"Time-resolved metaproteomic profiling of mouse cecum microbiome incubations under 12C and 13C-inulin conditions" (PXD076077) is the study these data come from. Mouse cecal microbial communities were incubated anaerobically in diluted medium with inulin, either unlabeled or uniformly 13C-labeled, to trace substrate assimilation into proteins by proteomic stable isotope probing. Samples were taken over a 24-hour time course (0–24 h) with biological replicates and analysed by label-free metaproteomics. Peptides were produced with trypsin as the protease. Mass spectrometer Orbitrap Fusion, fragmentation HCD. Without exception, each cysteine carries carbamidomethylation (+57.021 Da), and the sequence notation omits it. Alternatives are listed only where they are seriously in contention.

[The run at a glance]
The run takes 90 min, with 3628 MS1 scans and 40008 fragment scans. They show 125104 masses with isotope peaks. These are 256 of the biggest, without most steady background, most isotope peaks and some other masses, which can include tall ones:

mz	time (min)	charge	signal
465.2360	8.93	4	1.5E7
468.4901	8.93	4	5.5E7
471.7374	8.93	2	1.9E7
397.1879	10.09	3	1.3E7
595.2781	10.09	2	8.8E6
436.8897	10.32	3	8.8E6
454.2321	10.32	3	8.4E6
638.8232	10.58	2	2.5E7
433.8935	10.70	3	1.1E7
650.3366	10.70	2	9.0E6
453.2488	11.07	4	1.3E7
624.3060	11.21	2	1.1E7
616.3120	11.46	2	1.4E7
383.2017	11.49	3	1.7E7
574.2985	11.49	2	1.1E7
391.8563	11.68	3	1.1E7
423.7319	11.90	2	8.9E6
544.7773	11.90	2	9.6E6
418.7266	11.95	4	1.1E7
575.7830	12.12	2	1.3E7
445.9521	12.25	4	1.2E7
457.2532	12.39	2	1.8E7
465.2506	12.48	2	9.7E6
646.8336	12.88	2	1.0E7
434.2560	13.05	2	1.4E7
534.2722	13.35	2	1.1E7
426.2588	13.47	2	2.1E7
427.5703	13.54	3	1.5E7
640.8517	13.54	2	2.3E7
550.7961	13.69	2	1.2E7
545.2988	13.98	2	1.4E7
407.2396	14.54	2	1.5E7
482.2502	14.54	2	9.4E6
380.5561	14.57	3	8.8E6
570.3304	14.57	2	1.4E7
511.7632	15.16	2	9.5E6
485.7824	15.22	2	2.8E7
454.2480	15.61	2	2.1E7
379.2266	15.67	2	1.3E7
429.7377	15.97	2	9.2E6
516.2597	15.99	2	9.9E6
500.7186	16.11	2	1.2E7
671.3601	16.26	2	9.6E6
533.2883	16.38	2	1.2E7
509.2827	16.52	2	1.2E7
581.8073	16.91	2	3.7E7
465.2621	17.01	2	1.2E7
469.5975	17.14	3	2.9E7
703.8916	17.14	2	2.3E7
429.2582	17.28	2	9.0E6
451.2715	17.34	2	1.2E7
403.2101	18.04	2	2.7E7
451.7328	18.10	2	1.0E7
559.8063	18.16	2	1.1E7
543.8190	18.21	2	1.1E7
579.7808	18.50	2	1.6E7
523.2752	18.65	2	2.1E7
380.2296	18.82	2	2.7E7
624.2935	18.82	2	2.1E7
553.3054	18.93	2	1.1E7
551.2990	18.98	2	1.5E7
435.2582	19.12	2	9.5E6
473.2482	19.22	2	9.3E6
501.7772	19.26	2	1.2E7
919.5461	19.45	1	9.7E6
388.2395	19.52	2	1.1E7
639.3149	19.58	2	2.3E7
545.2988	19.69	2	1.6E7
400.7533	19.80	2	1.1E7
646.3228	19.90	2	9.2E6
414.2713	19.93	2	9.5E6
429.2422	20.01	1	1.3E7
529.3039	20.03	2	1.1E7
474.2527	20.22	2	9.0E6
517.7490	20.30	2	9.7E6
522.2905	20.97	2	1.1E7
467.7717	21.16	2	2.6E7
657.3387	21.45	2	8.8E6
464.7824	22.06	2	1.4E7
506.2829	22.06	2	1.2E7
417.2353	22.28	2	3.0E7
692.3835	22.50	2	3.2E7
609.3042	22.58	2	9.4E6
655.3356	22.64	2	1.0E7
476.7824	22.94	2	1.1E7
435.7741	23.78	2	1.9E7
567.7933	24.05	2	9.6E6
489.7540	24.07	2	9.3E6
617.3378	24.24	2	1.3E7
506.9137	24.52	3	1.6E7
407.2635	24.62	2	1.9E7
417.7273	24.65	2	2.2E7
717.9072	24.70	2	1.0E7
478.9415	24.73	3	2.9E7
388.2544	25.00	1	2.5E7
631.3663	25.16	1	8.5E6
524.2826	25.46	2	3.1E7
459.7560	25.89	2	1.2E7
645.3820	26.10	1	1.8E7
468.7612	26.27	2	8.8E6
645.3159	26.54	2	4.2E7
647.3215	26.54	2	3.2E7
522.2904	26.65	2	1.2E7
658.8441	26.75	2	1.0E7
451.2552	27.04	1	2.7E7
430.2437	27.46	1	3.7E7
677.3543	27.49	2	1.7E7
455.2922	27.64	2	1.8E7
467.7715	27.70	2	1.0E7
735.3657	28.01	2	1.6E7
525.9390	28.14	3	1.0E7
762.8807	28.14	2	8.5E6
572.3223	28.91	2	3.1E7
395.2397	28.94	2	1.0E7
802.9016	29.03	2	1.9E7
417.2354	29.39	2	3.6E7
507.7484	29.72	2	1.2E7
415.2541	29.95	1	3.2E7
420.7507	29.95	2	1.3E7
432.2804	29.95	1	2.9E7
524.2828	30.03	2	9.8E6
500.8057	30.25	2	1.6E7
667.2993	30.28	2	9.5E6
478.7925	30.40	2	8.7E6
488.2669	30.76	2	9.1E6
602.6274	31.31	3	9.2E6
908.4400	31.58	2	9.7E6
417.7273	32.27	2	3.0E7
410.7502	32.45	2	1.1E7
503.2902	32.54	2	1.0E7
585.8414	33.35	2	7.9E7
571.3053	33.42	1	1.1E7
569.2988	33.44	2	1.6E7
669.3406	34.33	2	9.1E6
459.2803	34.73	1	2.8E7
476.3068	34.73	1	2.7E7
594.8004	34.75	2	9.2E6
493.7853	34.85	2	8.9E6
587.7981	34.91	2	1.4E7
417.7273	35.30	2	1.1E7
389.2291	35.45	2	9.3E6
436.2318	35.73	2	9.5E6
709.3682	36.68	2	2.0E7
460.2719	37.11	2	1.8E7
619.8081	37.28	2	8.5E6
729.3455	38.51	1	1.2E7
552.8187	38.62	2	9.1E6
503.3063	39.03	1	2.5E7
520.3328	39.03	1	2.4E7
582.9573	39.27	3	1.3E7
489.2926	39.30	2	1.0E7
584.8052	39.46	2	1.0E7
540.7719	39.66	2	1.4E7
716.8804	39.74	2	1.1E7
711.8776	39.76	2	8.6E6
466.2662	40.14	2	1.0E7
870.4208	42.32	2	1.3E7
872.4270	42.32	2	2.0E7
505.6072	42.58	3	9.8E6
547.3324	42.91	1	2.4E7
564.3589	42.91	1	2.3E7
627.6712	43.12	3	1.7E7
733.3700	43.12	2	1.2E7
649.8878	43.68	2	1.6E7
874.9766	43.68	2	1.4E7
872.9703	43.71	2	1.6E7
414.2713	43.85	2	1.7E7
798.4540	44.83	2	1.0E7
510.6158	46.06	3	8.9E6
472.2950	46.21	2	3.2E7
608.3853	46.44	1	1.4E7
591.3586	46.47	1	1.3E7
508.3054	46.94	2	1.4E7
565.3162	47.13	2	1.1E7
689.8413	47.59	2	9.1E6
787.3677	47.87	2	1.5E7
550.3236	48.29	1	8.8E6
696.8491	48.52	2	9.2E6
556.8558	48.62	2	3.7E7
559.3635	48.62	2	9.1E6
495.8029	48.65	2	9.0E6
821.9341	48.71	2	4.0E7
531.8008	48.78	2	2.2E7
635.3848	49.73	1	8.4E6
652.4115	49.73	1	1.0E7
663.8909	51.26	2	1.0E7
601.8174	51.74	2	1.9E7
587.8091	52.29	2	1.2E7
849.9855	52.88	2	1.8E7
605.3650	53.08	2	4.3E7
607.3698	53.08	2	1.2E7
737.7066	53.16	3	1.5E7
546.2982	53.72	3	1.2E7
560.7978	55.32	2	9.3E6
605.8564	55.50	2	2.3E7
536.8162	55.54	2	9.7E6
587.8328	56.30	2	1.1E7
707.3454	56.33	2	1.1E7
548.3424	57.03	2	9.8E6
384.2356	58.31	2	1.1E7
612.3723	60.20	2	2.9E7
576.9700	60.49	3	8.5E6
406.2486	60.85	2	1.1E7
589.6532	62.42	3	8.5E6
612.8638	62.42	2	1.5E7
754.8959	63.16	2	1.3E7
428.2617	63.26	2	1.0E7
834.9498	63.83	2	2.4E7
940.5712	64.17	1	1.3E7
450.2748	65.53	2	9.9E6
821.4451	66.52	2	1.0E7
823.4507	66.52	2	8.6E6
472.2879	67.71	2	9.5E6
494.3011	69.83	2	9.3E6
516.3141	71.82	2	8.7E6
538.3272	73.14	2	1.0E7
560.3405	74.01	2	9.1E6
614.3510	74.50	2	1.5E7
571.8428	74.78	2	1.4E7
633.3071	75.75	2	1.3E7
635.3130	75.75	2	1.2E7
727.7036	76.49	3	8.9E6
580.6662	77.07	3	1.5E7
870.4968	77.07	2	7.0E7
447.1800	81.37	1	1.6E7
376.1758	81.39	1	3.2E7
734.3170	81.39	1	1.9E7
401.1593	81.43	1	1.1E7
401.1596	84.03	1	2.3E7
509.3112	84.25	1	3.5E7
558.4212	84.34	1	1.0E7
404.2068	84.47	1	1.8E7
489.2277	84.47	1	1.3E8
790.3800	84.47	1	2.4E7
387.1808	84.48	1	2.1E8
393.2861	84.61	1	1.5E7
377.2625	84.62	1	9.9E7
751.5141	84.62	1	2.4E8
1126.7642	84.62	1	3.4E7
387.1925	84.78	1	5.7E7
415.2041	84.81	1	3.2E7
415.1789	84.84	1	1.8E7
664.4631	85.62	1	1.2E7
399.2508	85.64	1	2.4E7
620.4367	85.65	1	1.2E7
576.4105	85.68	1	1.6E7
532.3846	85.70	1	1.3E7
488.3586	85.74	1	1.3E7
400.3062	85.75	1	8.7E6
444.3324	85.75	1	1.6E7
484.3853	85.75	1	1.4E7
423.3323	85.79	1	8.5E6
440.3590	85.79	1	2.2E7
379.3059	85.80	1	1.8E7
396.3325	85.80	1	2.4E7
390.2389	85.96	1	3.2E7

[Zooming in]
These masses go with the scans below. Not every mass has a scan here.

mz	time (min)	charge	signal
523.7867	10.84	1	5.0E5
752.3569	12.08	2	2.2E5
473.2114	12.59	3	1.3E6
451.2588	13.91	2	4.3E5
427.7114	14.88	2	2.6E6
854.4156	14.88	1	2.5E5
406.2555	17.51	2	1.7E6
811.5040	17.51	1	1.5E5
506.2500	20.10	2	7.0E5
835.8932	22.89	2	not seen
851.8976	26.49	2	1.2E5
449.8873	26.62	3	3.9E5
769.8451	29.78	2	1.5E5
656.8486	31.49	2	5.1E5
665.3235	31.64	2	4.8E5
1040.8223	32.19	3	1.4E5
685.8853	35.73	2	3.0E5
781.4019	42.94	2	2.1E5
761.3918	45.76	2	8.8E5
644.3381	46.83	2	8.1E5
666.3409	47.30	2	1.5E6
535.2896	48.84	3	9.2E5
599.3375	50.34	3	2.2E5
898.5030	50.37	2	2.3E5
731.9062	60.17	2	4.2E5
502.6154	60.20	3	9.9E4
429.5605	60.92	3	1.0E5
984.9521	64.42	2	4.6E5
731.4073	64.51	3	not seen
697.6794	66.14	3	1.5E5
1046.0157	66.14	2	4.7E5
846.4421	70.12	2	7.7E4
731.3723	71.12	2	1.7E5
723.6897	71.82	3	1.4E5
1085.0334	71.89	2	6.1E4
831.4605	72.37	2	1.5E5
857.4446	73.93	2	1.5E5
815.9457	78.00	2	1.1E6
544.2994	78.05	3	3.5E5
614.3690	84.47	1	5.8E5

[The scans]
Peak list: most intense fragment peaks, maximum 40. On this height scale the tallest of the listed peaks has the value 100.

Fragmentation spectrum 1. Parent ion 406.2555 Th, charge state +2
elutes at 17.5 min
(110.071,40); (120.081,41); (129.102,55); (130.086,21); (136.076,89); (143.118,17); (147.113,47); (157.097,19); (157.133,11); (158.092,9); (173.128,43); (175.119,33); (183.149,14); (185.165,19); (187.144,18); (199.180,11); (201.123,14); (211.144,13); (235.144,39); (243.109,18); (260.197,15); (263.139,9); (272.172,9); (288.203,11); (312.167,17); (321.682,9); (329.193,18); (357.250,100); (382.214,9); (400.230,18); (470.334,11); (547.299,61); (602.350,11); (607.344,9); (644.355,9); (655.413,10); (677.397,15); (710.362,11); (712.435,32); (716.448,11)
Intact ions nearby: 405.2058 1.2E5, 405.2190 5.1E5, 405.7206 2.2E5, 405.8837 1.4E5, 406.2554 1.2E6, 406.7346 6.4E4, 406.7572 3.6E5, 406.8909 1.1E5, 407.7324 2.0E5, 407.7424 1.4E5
Possible sequences: {"VGNALPLK": "very likely, 95%", "VGNALPIK": "long shot, 5%"}
Leucine and isoleucine cannot be told apart here.
Fragment assignments (first sequence): 147.113 y1, 260.197 y2, 357.250 y3, 470.334 y4, 655.413 y6, 712.435 y7, 157.097 b2, 130.086 y1-NH3, 129.102 a2, 243.109 internal-GNA

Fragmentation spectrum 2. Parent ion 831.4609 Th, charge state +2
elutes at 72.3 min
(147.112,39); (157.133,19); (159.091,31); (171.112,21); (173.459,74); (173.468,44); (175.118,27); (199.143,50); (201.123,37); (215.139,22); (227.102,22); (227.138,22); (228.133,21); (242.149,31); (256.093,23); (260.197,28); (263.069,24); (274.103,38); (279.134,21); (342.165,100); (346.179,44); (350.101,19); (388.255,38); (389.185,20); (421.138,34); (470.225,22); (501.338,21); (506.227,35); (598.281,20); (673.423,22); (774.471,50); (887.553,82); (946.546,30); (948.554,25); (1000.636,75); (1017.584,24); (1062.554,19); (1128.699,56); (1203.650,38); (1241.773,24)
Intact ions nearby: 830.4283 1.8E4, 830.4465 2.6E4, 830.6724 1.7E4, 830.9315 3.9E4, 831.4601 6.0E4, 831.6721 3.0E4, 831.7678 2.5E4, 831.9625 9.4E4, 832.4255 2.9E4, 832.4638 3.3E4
Possible sequences: not identified

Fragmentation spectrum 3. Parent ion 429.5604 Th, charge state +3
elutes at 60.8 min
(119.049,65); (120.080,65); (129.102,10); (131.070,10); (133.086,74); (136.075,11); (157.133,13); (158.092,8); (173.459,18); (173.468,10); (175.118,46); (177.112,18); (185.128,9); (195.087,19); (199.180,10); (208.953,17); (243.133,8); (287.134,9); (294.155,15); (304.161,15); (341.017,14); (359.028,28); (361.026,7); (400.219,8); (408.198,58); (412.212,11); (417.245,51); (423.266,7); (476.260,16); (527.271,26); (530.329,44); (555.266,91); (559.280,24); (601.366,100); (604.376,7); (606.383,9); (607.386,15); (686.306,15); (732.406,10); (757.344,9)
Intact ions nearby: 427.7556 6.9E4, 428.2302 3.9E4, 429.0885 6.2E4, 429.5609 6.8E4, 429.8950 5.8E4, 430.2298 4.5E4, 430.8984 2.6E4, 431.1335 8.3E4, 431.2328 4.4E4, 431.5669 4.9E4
Possible sequences: {"HGVNFMALLER": "near certain, 99%"}
Fragment assignments: 175.118 y1, 304.161 y2, 417.245 y3, 530.329 y4, 601.366 y5, 732.406 y6, 195.087 b2, 294.155 b3, 408.198 b4, 555.266 b5, 686.306 b6, 757.344 b7, 158.092 y1-NH3, 287.134 y2-NH3, 400.219 y3-NH3, 527.271 a5, 157.133 internal-AL-CO, 185.128 internal-AL, 243.133 internal-LE, 120.080 Imm-F

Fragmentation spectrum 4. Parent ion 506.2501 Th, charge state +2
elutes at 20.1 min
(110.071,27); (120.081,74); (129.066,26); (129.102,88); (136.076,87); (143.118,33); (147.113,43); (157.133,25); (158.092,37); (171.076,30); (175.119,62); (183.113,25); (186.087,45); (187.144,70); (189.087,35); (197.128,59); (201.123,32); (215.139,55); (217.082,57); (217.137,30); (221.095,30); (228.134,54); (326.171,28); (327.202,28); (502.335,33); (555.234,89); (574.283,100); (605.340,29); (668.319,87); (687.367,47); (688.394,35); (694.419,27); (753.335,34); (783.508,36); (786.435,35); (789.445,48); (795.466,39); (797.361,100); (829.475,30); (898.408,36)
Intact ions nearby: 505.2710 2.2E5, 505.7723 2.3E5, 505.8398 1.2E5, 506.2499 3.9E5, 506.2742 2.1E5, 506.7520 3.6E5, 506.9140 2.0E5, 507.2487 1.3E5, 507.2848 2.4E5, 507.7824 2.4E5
Possible sequences: {"LTEIGCYR": "very likely, 95%"}
Fragment assignments: 175.119 y1, 555.234 y4, 668.319 y5, 797.361 y6, 898.408 y7, 215.139 b2, 158.092 y1-NH3, 197.128 b2-H2O, 326.171 b3-H2O, 187.144 a2, 136.076 Imm-Y

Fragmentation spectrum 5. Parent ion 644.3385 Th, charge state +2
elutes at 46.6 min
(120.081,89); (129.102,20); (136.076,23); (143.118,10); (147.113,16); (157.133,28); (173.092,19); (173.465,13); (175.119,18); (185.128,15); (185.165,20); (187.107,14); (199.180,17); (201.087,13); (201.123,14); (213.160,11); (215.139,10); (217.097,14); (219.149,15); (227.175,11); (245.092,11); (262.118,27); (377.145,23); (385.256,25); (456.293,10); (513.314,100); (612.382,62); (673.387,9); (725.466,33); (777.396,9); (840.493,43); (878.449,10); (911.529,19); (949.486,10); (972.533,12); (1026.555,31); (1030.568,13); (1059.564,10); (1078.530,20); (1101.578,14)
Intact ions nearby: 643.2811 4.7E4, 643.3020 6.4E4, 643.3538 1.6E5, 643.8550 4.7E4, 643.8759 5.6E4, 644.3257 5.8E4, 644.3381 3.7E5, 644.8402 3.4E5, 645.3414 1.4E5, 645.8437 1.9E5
Possible sequences: {"FNDADLVGAPLR": "near certain, 99%"}
Fragment assignments: 175.119 y1, 385.256 y3, 456.293 y4, 513.314 y5, 612.382 y6, 725.466 y7, 840.493 y8, 911.529 y9, 1026.555 y10, 262.118 b2, 377.145 b3, 245.092 b2-NH3, 185.165 internal-LV-CO, 213.160 internal-LV, 120.081 Imm-F

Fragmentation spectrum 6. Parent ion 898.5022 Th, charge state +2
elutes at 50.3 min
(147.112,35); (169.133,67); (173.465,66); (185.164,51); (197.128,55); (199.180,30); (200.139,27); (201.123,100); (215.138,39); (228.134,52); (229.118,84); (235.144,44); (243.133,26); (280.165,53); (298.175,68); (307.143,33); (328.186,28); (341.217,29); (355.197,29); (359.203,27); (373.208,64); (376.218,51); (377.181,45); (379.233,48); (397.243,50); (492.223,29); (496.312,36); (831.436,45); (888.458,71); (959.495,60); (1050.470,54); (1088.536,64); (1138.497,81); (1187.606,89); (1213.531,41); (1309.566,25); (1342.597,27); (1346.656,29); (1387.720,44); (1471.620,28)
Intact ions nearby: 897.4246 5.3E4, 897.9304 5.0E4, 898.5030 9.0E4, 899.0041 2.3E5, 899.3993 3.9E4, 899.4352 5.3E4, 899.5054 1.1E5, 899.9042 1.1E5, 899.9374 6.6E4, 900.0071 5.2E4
Possible sequences: {"VIPVTVVEAGPCVVTQK": "near certain, 99%"}
Fragment assignments: 147.112 y1, 376.218 y3, 831.436 y7, 888.458 y8, 959.495 y9, 1088.536 y10, 1187.606 y11, 1387.720 y13, 185.164 a2, 280.165 internal-PVT-H2O, 298.175 internal-PVT, 328.186 internal-VVE, 397.243 internal-PVTV, 496.312 internal-PVTVV

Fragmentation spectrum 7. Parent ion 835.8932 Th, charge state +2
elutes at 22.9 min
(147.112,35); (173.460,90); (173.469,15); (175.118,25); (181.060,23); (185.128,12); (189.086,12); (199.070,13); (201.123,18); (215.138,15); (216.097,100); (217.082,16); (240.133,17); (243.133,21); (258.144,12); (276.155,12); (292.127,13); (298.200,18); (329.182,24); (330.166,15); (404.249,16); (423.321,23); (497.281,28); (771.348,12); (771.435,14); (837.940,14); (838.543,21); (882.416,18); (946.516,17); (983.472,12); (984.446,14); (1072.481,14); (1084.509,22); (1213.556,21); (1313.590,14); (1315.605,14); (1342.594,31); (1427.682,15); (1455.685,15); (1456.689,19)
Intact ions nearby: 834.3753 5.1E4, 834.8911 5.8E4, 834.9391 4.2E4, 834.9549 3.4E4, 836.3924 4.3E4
Possible sequences: {"SQIEETTSEFDKEK": "near certain, 99%"}
Fragment assignments: 147.112 y1, 276.155 y2, 404.249 y3, 882.416 y7, 983.472 y8, 1084.509 y9, 1213.556 y10, 1342.594 y11, 1455.685 y12, 216.097 b2, 329.182 b3, 258.144 y2-H2O, 199.070 b2-NH3, 771.348 b7-H2O, 1456.689 y12 iso1

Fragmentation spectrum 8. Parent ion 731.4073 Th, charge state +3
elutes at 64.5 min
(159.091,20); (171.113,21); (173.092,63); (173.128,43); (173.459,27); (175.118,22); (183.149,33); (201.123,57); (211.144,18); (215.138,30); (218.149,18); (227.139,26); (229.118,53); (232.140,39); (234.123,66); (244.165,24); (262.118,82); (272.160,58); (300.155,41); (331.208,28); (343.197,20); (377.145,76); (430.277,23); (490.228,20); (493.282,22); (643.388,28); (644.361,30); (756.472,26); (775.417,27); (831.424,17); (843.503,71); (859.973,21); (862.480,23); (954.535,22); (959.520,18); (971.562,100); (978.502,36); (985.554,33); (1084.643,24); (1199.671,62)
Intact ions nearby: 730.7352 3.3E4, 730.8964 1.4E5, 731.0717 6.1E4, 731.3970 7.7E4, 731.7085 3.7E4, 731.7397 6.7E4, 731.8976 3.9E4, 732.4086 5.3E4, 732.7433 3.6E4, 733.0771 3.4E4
Possible sequences: {"TAVAQGIAAAIVNHEVPDTLAK via the M+3 peak": "very likely, 85%", "another sequence or form": "long shot, 15%"}
Fragment assignments: 218.149 y2, 644.361 y6, 859.973 y17²⁺, 959.520 y19²⁺, 173.092 b2, 272.160 b3, 343.197 b4, 201.123 y2-NH3, 244.165 a3

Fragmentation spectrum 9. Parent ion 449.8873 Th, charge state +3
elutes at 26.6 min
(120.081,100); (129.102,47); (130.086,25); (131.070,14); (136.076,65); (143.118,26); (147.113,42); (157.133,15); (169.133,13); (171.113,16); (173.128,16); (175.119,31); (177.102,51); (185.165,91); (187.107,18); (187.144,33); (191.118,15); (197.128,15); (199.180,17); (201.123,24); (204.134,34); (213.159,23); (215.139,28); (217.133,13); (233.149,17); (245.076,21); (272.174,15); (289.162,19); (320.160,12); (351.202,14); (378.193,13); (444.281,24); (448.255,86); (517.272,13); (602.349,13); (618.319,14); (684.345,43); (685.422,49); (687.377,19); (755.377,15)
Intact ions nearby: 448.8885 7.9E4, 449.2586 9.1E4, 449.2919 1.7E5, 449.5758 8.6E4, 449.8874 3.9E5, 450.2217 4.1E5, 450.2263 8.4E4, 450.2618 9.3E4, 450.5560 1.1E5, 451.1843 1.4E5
Possible sequences: {"GFGIAM(ox)HTLDGGR": "very likely, 90%"}
Fragment assignments: 175.119 y1, 289.162 y3, 517.272 y5, 618.319 y6, 755.377 y7, 378.193 y7²⁺, 177.102 a2, 120.081 Imm-F

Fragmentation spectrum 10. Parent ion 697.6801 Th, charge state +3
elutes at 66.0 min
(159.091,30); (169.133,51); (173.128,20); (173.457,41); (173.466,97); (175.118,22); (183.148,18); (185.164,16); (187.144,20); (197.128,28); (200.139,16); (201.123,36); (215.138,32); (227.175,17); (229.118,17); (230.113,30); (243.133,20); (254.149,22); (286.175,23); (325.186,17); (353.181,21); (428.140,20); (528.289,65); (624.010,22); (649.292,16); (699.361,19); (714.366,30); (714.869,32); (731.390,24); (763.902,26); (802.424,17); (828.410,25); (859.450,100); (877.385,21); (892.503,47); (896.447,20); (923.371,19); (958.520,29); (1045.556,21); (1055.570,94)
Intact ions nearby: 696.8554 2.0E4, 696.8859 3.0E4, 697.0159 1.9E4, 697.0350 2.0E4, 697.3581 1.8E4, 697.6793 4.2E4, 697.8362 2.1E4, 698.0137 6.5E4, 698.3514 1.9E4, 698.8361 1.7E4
Possible sequences: {"TQSAFSEDGLPVGAGLEDLGK": "very likely, 90%"}
Fragment assignments: 731.390 y7, 802.424 y8, 859.450 y9, 958.520 y10, 1055.570 y11, 528.289 y11²⁺, 230.113 b2, 923.371 b9, 714.366 y7-NH3, 254.149 internal-PVG, 325.186 internal-PVGA

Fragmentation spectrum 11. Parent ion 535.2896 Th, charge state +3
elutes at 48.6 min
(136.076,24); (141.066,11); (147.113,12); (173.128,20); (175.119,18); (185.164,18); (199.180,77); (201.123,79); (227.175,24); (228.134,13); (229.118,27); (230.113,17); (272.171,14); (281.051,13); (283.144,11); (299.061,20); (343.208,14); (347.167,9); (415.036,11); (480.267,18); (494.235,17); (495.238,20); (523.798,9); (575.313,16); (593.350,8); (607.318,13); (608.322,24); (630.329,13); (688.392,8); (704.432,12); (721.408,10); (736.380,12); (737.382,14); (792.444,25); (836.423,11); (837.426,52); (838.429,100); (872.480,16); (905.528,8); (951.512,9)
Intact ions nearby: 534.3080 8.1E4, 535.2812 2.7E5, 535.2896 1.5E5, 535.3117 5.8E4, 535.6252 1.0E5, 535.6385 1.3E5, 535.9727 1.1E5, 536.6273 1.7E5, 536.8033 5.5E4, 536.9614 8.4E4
Possible sequences: {"DIVQNEIAQIHAPR": "near certain, 99%"}
Fragment assignments: 175.119 y1, 272.171 y2, 343.208 y3, 480.267 y4, 593.350 y5, 721.408 y6, 792.444 y7, 905.528 y8, 229.118 b2, 630.329 y11-NH3²⁺, 201.123 a2

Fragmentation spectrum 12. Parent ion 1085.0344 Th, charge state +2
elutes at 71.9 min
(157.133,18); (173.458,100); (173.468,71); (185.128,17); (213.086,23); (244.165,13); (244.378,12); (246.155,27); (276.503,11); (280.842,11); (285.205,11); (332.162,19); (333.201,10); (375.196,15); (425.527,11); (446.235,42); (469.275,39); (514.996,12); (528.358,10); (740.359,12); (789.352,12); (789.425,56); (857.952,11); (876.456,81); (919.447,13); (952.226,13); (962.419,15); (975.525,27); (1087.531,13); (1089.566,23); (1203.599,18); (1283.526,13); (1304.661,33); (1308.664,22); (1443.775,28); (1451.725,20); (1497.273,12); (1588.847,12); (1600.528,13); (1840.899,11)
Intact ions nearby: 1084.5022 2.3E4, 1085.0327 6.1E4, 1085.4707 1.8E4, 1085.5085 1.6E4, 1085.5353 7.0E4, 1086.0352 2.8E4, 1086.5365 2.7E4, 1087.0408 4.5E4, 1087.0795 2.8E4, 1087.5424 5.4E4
Possible sequences: {"IAFPDSSFTNNVSPFVAEAR": "near certain, 99%"}
Fragment assignments: 246.155 y2, 375.196 y3, 446.235 y4, 789.425 y7, 876.456 y8, 975.525 y9, 1089.566 y10, 1203.599 y11, 1304.661 y12, 1451.725 y13, 185.128 b2, 157.133 a2, 213.086 internal-PD, 332.162 internal-SPF

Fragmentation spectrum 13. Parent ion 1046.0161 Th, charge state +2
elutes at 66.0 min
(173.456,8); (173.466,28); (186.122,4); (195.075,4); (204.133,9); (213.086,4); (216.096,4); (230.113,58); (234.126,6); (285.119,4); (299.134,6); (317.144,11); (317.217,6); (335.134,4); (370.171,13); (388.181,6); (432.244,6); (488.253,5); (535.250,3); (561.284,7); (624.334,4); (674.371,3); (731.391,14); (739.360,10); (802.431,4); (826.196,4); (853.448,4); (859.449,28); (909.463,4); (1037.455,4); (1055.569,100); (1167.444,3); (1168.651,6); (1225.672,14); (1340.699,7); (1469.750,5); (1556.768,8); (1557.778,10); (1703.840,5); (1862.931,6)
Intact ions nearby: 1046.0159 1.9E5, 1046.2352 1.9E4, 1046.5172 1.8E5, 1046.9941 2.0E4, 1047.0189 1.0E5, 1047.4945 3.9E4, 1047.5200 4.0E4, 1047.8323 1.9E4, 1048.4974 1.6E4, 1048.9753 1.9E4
The same neutral mass as scan 10, in a different charge state and at about the same time. Shared peaks include that scan's b2, y7, y8, y9 and y11.
Possible sequences: {"TQSAFSEDGLPVGAGLEDLGK": "near certain, 99%"}
Fragment assignments: 204.133 y2, 317.217 y3, 432.244 y4, 561.284 y5, 674.371 y6, 731.391 y7, 802.431 y8, 859.449 y9, 1055.569 y11, 1168.651 y12, 1225.672 y13, 1340.699 y14, 1469.750 y15, 1556.768 y16, 1703.840 y17, 230.113 b2, 317.144 b3, 388.181 b4, 535.250 b5, 186.122 y2-H2O, 213.086 b2-NH3, 299.134 b3-H2O, 370.171 b4-H2O, 216.096 internal-QS, 1557.778 y16 iso1

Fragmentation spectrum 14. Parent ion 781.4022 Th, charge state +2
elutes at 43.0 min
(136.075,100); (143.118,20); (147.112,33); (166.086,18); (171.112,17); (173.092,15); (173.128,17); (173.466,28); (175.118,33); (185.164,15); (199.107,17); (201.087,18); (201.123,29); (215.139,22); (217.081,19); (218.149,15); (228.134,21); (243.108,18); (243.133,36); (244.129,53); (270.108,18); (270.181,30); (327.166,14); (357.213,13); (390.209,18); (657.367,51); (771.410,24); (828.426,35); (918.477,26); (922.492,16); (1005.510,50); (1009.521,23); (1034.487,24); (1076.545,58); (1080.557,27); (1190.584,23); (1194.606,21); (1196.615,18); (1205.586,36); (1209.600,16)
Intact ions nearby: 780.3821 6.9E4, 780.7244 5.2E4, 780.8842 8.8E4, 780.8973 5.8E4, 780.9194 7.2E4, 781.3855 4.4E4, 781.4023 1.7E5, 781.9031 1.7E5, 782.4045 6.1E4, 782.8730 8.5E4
Possible sequences: {"SGVLEASFNPAVTNR": "near certain, 99%"}
Fragment assignments: 175.118 y1, 390.209 y3, 657.367 y6, 771.410 y7, 918.477 y8, 1005.510 y9, 1076.545 y10, 1205.586 y11, 244.129 b3, 357.213 b4, 270.181 internal-GVL

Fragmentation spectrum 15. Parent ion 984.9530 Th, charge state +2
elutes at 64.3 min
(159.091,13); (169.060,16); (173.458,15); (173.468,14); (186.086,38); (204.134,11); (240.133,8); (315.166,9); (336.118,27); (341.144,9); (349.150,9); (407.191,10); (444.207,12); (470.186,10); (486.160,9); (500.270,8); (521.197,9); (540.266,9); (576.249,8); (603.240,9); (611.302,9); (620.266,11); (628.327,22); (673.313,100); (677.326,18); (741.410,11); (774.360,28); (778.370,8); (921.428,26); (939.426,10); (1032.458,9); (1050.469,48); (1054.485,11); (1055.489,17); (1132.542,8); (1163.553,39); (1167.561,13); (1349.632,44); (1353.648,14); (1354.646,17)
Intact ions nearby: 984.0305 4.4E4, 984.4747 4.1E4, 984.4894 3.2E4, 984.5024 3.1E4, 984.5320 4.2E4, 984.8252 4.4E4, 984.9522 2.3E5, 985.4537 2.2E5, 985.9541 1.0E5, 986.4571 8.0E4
Possible sequences: {"GQYGDVWIEFTPNEEGK": "near certain, 99%"}
Fragment assignments: 204.134 y2, 673.313 y6, 774.360 y7, 921.428 y8, 1050.469 y9, 1163.553 y10, 1349.632 y11, 186.086 b2, 349.150 b3, 521.197 b5, 620.266 b6, 315.166 y3-H2O, 444.207 y4-H2O, 1032.458 y9-H2O, 169.060 b2-NH3, 603.240 b6-NH3, 336.118 internal-YGD, 341.144 internal-PNE, 470.186 internal-PNEE, 159.091 Imm-W

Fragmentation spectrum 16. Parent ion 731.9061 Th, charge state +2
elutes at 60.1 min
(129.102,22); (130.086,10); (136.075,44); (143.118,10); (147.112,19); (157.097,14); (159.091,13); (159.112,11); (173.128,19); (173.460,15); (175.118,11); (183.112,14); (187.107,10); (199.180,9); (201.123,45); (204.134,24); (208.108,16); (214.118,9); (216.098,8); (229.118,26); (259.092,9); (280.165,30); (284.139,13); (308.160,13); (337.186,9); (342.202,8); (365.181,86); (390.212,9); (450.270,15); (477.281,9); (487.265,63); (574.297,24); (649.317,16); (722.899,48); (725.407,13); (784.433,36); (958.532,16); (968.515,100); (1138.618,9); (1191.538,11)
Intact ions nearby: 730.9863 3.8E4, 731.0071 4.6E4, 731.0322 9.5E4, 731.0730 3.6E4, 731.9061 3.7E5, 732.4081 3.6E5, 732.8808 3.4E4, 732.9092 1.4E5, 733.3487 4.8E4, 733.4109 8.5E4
Possible sequences: {"QPVGLPSPLSPWGK": "near certain, 99%"}
Fragment assignments: 147.112 y1, 204.134 y2, 390.212 y3, 487.265 y4, 574.297 y5, 784.433 y7, 968.515 y9, 1138.618 y11, 129.102 y1-H2O, 130.086 y1-NH3, 187.107 y2-NH3, 208.108 b2-H2O, 308.160 b3-NH3, 365.181 b4-NH3, 477.281 b5-H2O, 958.532 b10-H2O, 722.899 p-H2O²⁺, 157.097 internal-VG, 173.128 internal-LS-CO, 183.112 internal-LS-H2O, 201.123 internal-LS, 284.139 internal-PW, 159.091 Imm-W

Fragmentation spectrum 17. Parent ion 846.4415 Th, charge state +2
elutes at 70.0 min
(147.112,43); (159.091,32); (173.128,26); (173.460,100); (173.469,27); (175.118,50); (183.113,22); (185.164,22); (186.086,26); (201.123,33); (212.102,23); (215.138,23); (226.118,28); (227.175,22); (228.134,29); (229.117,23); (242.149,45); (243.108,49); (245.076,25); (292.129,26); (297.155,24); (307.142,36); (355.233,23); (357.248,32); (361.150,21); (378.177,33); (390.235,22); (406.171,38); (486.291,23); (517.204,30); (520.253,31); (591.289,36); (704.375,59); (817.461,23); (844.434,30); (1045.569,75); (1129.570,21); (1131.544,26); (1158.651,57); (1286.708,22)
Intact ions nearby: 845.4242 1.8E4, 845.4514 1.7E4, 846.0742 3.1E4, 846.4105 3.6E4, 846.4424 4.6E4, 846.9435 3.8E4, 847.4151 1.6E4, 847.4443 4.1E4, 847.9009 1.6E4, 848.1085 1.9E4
Possible sequences: {"AGNYQIDLLLANVCK": "near certain, 99%"}
Fragment assignments: 147.112 y1, 307.142 y2, 520.253 y4, 591.289 y5, 704.375 y6, 817.461 y7, 1045.569 y9, 1158.651 y10, 1286.708 y11, 243.108 b3, 406.171 b4, 517.204 b5-NH3, 378.177 a4

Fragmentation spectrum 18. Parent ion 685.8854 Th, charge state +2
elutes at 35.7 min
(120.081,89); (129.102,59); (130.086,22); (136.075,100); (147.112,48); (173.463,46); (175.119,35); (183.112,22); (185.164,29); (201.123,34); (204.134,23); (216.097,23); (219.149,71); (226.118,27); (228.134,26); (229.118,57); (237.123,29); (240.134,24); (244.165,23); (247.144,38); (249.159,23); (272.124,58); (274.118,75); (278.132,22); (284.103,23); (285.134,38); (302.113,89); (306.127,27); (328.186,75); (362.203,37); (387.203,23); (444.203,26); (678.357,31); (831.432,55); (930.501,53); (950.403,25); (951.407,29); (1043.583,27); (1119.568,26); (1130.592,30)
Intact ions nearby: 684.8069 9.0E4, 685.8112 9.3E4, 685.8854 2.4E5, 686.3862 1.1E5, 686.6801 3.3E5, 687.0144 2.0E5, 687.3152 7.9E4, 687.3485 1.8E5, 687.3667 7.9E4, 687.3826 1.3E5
Possible sequences: {"IDVLVNNAGISQK": "near certain, 99%"}
Fragment assignments: 147.112 y1, 362.203 y3, 831.432 y8, 930.501 y9, 1043.583 y10, 229.118 b2, 328.186 b3, 129.102 y1-H2O, 130.086 y1-NH3, 201.123 a2

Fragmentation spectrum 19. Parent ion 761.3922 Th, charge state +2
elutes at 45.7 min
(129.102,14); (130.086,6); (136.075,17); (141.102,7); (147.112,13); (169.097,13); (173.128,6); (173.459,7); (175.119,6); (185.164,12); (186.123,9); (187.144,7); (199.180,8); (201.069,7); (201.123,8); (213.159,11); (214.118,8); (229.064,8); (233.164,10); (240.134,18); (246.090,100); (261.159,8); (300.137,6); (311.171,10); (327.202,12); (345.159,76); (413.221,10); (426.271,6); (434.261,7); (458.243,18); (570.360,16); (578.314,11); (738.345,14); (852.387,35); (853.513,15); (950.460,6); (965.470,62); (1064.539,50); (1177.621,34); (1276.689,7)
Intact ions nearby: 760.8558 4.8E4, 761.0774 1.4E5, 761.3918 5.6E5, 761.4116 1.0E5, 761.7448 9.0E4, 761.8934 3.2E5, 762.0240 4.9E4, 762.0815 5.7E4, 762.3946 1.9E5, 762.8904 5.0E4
Possible sequences: {"MNVLVINCGSSSLK": "near certain, 99%"}
Fragment assignments: 147.112 y1, 434.261 y4, 578.314 y6, 738.345 y7, 852.387 y8, 965.470 y9, 1064.539 y10, 1177.621 y11, 1276.689 y12, 246.090 b2, 345.159 b3, 458.243 b4, 129.102 y1-H2O, 130.086 y1-NH3, 229.064 b2-NH3, 173.128 internal-SL-CO, 185.164 internal-VL-CO, 186.123 internal-NV-CO, 201.123 internal-SL, 213.159 internal-VL, 214.118 internal-NV, 327.202 internal-NVL, 426.271 internal-NVLV

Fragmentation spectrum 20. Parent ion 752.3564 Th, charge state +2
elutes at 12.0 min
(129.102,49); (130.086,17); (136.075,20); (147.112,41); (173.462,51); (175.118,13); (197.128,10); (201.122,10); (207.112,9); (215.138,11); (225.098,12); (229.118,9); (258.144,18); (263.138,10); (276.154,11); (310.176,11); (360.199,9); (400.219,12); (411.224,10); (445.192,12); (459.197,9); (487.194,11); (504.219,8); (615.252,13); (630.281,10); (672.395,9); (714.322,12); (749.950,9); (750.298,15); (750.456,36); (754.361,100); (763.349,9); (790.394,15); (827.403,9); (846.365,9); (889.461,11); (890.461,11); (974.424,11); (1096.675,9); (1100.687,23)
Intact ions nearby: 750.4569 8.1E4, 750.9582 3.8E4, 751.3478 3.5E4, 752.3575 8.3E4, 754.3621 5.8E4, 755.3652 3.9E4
Possible sequences: {"AYDHQVIDQSAEK": "near certain, 99%"}
Fragment assignments: 147.112 y1, 276.154 y2, 790.394 y7, 889.461 y8, 487.194 b4, 615.252 b5, 714.322 b6, 827.403 b7, 129.102 y1-H2O, 130.086 y1-NH3, 258.144 y2-H2O, 207.112 a2, 459.197 a4, 136.075 Imm-Y, 890.461 y8 iso1

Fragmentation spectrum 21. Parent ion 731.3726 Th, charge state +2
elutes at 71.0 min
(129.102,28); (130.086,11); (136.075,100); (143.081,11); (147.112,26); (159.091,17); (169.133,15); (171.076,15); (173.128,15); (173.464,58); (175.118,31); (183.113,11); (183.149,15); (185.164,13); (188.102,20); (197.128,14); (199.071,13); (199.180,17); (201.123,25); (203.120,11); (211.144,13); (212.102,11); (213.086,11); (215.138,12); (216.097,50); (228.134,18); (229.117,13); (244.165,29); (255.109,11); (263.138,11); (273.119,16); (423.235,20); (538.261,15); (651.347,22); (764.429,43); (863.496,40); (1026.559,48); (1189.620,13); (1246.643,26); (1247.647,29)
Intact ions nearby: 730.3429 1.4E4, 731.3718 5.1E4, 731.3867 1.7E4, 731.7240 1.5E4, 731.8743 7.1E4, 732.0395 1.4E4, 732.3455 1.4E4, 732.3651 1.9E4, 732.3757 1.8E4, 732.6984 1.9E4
Possible sequences: {"NTGYYVLLDTFR": "near certain, 99%"}
Fragment assignments: 175.118 y1, 423.235 y3, 538.261 y4, 651.347 y5, 764.429 y6, 863.496 y7, 1026.559 y8, 1189.620 y9, 1246.643 y10, 216.097 b2, 273.119 b3, 199.071 b2-NH3, 255.109 b3-H2O, 188.102 a2, 201.123 internal-LD-CO, 229.117 internal-LD, 263.138 internal-YV, 136.075 Imm-Y, 1247.647 y10 iso1

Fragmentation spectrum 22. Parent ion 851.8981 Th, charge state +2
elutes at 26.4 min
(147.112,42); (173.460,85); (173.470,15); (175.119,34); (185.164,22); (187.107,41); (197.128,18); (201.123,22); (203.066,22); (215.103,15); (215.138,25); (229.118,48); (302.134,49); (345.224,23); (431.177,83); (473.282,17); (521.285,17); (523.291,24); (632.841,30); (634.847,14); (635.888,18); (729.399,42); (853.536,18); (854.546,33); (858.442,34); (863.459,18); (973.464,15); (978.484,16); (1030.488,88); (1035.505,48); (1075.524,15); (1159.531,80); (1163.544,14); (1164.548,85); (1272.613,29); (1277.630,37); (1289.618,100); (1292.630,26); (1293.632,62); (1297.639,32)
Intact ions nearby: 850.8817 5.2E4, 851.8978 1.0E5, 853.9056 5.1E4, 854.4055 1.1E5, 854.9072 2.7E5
Possible sequences: {"SDVEIEGDEGAQQGIR": "near certain, 99%"}
Fragment assignments: 175.119 y1, 345.224 y3, 473.282 y4, 729.399 y7, 858.442 y8, 973.464 y9, 1030.488 y10, 1159.531 y11, 1272.613 y12, 203.066 b2, 302.134 b3, 431.177 b4

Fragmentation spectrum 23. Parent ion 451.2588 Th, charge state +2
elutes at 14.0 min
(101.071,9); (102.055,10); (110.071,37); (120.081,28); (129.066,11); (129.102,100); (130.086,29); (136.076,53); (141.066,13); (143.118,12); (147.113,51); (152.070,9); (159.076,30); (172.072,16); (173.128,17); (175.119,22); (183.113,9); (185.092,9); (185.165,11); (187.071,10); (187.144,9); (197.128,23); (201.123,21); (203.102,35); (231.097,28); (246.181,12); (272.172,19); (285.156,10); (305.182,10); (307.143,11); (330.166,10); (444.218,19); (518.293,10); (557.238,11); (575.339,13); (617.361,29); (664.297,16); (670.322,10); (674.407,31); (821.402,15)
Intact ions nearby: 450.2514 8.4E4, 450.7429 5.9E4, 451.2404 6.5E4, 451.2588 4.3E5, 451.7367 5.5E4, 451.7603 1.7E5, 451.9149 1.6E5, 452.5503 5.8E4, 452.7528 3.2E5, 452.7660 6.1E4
Possible sequences: {"NGIVNVSAK": "near certain, 99%"}
Fragment assignments: 147.113 y1, 305.182 y3, 518.293 y5, 617.361 y6, 172.072 b2, 285.156 b3, 129.102 y1-H2O, 130.086 y1-NH3, 201.123 y2-NH3

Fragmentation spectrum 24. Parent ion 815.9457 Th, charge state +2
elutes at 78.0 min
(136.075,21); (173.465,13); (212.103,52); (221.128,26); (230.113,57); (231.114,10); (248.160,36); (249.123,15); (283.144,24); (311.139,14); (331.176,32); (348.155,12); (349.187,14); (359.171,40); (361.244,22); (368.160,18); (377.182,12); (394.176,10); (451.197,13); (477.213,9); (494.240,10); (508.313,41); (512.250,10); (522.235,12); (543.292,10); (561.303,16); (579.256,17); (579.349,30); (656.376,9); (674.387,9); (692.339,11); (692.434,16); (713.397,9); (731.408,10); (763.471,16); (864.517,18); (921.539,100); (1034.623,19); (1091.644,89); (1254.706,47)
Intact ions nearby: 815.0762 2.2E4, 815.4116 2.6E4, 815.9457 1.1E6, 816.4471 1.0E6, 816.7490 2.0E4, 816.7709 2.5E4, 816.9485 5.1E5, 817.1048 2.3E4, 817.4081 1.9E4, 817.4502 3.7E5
Possible sequences: {"GATFYGIGTALAFITK": "near certain, 99%"}
Fragment assignments: 248.160 y2, 361.244 y3, 508.313 y4, 579.349 y5, 692.434 y6, 763.471 y7, 864.517 y8, 921.539 y9, 1034.623 y10, 1091.644 y11, 1254.706 y12, 230.113 b3, 377.182 b4, 212.103 b3-H2O, 359.171 b4-H2O, 522.235 b5-H2O, 579.256 b6-H2O, 692.339 b7-H2O, 349.187 a4, 221.128 internal-TF-CO, 231.114 internal-TF-H2O, 249.123 internal-TF, 283.144 internal-FY-CO, 311.139 internal-FY, 368.160 internal-FYG, 136.075 Imm-Y

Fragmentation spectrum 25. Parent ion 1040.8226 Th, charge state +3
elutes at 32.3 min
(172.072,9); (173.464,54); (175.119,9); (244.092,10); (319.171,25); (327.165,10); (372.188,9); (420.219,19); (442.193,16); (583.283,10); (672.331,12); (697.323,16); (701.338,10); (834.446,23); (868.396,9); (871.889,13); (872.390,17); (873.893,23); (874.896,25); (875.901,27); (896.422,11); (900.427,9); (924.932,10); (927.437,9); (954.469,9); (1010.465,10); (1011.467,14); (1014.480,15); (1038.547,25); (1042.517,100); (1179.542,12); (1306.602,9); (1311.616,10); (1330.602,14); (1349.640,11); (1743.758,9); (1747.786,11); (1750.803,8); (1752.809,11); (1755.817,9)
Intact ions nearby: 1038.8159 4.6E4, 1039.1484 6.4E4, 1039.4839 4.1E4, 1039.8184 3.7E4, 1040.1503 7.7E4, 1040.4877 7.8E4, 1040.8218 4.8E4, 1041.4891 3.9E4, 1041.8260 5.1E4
Possible sequences: {"GNVTSNINSTNSSVPTQDQYNAQNYTGSR via the M+3 peak": "toss-up, 60%", "GNVTSNIN(deam)STNSSVPTQDQYNAQNYTGSR via the M+2 peak": "long shot, 5%", "GNVTSNINSTN(deam)SSVPTQDQYNAQNYTGSR via the M+2 peak": "long shot, 5%", "another sequence or form": "long shot, 30%"}
The 1 Da shift has two readings: isotope or deamidation.
Fragment assignments (first sequence): 175.119 y1, 319.171 y3, 420.219 y4, 583.283 y5, 697.323 y6, 896.422 y8, 1010.465 y9, 871.889 y15²⁺, 172.072 b2, 372.188 b4, 442.193 b5-NH3, 327.165 internal-PTQ, 872.390 y15²⁺ iso1, 1011.467 y9 iso1

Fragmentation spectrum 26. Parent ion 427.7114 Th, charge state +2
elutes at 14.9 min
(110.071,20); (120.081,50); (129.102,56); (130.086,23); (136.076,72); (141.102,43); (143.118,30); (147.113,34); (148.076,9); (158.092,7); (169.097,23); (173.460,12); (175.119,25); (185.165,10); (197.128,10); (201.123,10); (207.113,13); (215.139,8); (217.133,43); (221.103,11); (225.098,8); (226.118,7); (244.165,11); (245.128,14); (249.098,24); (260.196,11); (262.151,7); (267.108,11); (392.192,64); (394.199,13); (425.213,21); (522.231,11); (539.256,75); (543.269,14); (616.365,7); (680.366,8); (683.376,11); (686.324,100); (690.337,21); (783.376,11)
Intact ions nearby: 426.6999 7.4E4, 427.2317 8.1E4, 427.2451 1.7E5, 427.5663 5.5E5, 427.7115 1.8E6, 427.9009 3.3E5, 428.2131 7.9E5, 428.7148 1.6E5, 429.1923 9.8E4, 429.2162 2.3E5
Possible sequences: {"APFNYSR": "near certain, 99%"}
Fragment assignments: 175.119 y1, 262.151 y2, 425.213 y3, 539.256 y4, 686.324 y5, 783.376 y6, 392.192 y6²⁺, 169.097 b2, 158.092 y1-NH3, 522.231 y4-NH3, 141.102 a2, 217.133 internal-PF-CO, 245.128 internal-PF, 120.081 Imm-F, 136.076 Imm-Y

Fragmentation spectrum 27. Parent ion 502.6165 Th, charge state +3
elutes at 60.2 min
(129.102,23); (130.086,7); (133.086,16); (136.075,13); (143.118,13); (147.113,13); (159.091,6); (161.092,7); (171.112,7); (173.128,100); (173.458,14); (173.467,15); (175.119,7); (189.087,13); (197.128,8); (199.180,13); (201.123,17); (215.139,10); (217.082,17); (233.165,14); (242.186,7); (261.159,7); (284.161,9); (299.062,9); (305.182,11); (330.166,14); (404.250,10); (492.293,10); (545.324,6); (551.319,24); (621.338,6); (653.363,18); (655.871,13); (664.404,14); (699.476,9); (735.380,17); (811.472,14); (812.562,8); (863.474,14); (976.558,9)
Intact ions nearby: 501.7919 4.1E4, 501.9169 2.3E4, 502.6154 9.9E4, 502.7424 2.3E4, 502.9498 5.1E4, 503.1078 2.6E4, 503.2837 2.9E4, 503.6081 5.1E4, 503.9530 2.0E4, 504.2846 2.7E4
Possible sequences: {"SLSEILKNEGFIR": "near certain, 99%"}
Fragment assignments: 175.119 y1, 492.293 y4, 621.338 y5, 735.380 y6, 863.474 y7, 976.558 y8, 545.324 y9²⁺, 653.363 y11²⁺, 201.123 b2, 173.128 a2, 330.166 internal-LSE

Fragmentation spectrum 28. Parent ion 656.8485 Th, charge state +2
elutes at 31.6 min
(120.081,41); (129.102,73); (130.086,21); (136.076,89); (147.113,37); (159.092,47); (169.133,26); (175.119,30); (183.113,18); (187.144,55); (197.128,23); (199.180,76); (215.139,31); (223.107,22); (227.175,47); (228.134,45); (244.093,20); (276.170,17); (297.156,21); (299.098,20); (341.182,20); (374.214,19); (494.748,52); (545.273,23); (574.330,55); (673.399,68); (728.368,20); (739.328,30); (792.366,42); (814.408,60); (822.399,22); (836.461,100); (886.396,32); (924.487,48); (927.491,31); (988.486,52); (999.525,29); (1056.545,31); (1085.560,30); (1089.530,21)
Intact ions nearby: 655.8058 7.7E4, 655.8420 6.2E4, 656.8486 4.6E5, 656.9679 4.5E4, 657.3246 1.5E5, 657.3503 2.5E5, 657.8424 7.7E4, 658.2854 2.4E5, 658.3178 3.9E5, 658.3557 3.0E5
Possible sequences: {"LNSAIAQAYYAK": "very likely, 90%"}
Fragment assignments: 147.113 y1, 814.408 y7, 927.491 y8, 1085.560 y10, 228.134 b2, 129.102 y1-H2O, 130.086 y1-NH3, 297.156 b3-H2O, 136.076 Imm-Y

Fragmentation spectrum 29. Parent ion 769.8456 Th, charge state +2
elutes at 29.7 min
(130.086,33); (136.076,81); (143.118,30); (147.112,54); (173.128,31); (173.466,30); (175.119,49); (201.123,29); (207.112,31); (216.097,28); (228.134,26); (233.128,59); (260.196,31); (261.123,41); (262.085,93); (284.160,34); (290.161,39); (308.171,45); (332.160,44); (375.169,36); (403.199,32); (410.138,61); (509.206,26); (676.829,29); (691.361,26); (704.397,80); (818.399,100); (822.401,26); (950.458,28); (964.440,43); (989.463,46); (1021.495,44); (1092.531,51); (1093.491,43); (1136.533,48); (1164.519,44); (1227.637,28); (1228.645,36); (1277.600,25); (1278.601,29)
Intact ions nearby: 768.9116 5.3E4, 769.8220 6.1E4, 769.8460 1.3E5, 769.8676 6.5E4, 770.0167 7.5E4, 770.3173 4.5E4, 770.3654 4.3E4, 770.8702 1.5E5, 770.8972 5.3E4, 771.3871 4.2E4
Possible sequences: {"TCLAEGEGCLSVDK": "very likely, 90%"}
Fragment assignments: 147.112 y1, 964.440 y9, 1093.491 y10, 1164.519 y11, 1277.600 y12, 262.085 b2, 375.169 b3, 130.086 y1-NH3, 1278.601 y12 iso1

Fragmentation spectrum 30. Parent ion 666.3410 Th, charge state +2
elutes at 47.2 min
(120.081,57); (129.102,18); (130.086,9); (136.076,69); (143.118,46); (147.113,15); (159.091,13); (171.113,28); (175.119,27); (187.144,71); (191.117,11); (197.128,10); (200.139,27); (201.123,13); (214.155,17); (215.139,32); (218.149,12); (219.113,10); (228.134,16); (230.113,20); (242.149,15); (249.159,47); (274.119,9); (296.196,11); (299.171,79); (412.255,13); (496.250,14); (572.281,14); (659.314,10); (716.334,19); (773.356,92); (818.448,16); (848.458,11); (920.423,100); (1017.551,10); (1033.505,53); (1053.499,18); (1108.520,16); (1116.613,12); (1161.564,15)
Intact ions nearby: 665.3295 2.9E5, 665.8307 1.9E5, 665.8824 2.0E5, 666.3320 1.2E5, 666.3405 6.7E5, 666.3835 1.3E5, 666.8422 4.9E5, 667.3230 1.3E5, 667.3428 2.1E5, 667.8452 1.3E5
Possible sequences: {"AVQLFGGYGYTR": "near certain, 99%"}
Fragment assignments: 175.119 y1, 496.250 y4, 659.314 y5, 716.334 y6, 773.356 y7, 920.423 y8, 1033.505 y9, 1161.564 y10, 171.113 b2, 299.171 b3, 412.255 b4, 572.281 y10-H2O²⁺, 143.118 a2, 200.139 internal-VQ-CO, 214.155 internal-QL-CO, 228.134 internal-VQ, 242.149 internal-QL, 120.081 Imm-F, 136.076 Imm-Y

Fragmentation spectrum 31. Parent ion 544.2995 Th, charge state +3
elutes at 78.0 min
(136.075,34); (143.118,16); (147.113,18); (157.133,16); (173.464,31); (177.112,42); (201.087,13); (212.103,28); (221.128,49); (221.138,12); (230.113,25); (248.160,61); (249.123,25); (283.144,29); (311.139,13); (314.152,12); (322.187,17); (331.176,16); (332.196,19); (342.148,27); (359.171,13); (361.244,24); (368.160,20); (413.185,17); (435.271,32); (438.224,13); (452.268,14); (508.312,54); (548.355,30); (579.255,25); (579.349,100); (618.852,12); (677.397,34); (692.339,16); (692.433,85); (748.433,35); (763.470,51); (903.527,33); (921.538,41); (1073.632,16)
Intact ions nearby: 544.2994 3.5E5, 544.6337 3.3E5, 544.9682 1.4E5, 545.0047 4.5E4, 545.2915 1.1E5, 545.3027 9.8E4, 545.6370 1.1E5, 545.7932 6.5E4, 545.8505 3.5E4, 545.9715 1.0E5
Same neutral mass as scan 24, at another charge and at about the same time. The peaks in common include scan 24's b3, y2, y3, y4, y5, y6, y7 and y9.
Possible sequences: {"GATFYGIGTALAFITK": "near certain, 99%"}
Fragment assignments: 147.113 y1, 248.160 y2, 361.244 y3, 508.312 y4, 579.349 y5, 692.433 y6, 763.470 y7, 921.538 y9, 230.113 b3, 903.527 y9-H2O, 452.268 y9-H2O²⁺, 1073.632 y11-H2O, 618.852 y12-H2O²⁺, 212.103 b3-H2O, 359.171 b4-H2O, 579.255 b6-H2O, 692.339 b7-H2O, 221.128 internal-TF-CO, 249.123 internal-TF, 283.144 internal-FY-CO, 311.139 internal-FY, 332.196 internal-LAF, 368.160 internal-FYG, 136.075 Imm-Y

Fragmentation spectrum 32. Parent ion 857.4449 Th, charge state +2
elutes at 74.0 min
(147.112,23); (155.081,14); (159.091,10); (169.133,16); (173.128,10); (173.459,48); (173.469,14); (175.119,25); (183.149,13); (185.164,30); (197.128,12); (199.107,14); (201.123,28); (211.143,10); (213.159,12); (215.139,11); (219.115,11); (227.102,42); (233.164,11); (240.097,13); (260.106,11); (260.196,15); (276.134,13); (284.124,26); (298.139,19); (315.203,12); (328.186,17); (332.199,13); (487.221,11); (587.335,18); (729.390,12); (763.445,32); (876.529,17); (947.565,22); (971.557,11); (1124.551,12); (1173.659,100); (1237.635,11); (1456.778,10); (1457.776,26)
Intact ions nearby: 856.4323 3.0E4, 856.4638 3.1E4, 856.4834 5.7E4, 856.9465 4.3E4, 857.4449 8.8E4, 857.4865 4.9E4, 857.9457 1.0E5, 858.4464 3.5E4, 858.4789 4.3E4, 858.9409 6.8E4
Possible sequences: {"EQGPEPEAISFLGALR": "very likely, 90%"}
Fragment assignments: 175.119 y1, 763.445 y7, 876.529 y8, 947.565 y9, 1173.659 y11, 587.335 y11²⁺, 1456.778 y14, 240.097 b2-H2O, 284.124 internal-GPE, 298.139 internal-PEA

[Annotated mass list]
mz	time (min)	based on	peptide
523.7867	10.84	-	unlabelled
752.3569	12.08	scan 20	AYDHQVIDQSAEK
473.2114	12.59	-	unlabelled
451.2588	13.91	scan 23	NGIVNVSAK
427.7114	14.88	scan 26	APFNYSR
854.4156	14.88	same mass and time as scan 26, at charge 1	APFNYSR
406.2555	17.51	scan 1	VGNALPLK
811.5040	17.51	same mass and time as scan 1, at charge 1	VGNALPLK
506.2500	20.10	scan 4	LTEIGCYR
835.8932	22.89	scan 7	SQIEETTSEFDKEK
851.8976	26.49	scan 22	SDVEIEGDEGAQQGIR
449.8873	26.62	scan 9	GFGIAM(ox)HTLDGGR
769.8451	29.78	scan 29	TCLAEGEGCLSVDK
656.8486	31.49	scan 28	LNSAIAQAYYAK
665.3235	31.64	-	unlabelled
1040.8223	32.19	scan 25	GNVTSNINSTNSSVPTQDQYNAQNYTGSR via the M+3 peak (uncertain)
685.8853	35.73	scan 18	IDVLVNNAGISQK
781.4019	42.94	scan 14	SGVLEASFNPAVTNR
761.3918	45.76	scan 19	MNVLVINCGSSSLK
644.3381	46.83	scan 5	FNDADLVGAPLR
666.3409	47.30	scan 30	AVQLFGGYGYTR
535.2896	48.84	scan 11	DIVQNEIAQIHAPR
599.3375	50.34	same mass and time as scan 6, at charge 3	VIPVTVVEAGPCVVTQK
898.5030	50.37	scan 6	VIPVTVVEAGPCVVTQK
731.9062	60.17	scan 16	QPVGLPSPLSPWGK
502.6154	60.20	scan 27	SLSEILKNEGFIR
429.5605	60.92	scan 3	HGVNFMALLER
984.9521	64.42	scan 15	GQYGDVWIEFTPNEEGK
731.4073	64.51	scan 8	TAVAQGIAAAIVNHEVPDTLAK via the M+3 peak
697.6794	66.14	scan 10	TQSAFSEDGLPVGAGLEDLGK
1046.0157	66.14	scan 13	TQSAFSEDGLPVGAGLEDLGK
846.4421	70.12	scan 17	AGNYQIDLLLANVCK
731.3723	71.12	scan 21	NTGYYVLLDTFR
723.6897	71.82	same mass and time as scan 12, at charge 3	IAFPDSSFTNNVSPFVAEAR
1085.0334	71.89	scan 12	IAFPDSSFTNNVSPFVAEAR
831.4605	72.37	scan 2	unlabelled
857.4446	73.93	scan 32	EQGPEPEAISFLGALR
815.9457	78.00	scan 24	GATFYGIGTALAFITK
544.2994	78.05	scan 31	GATFYGIGTALAFITK
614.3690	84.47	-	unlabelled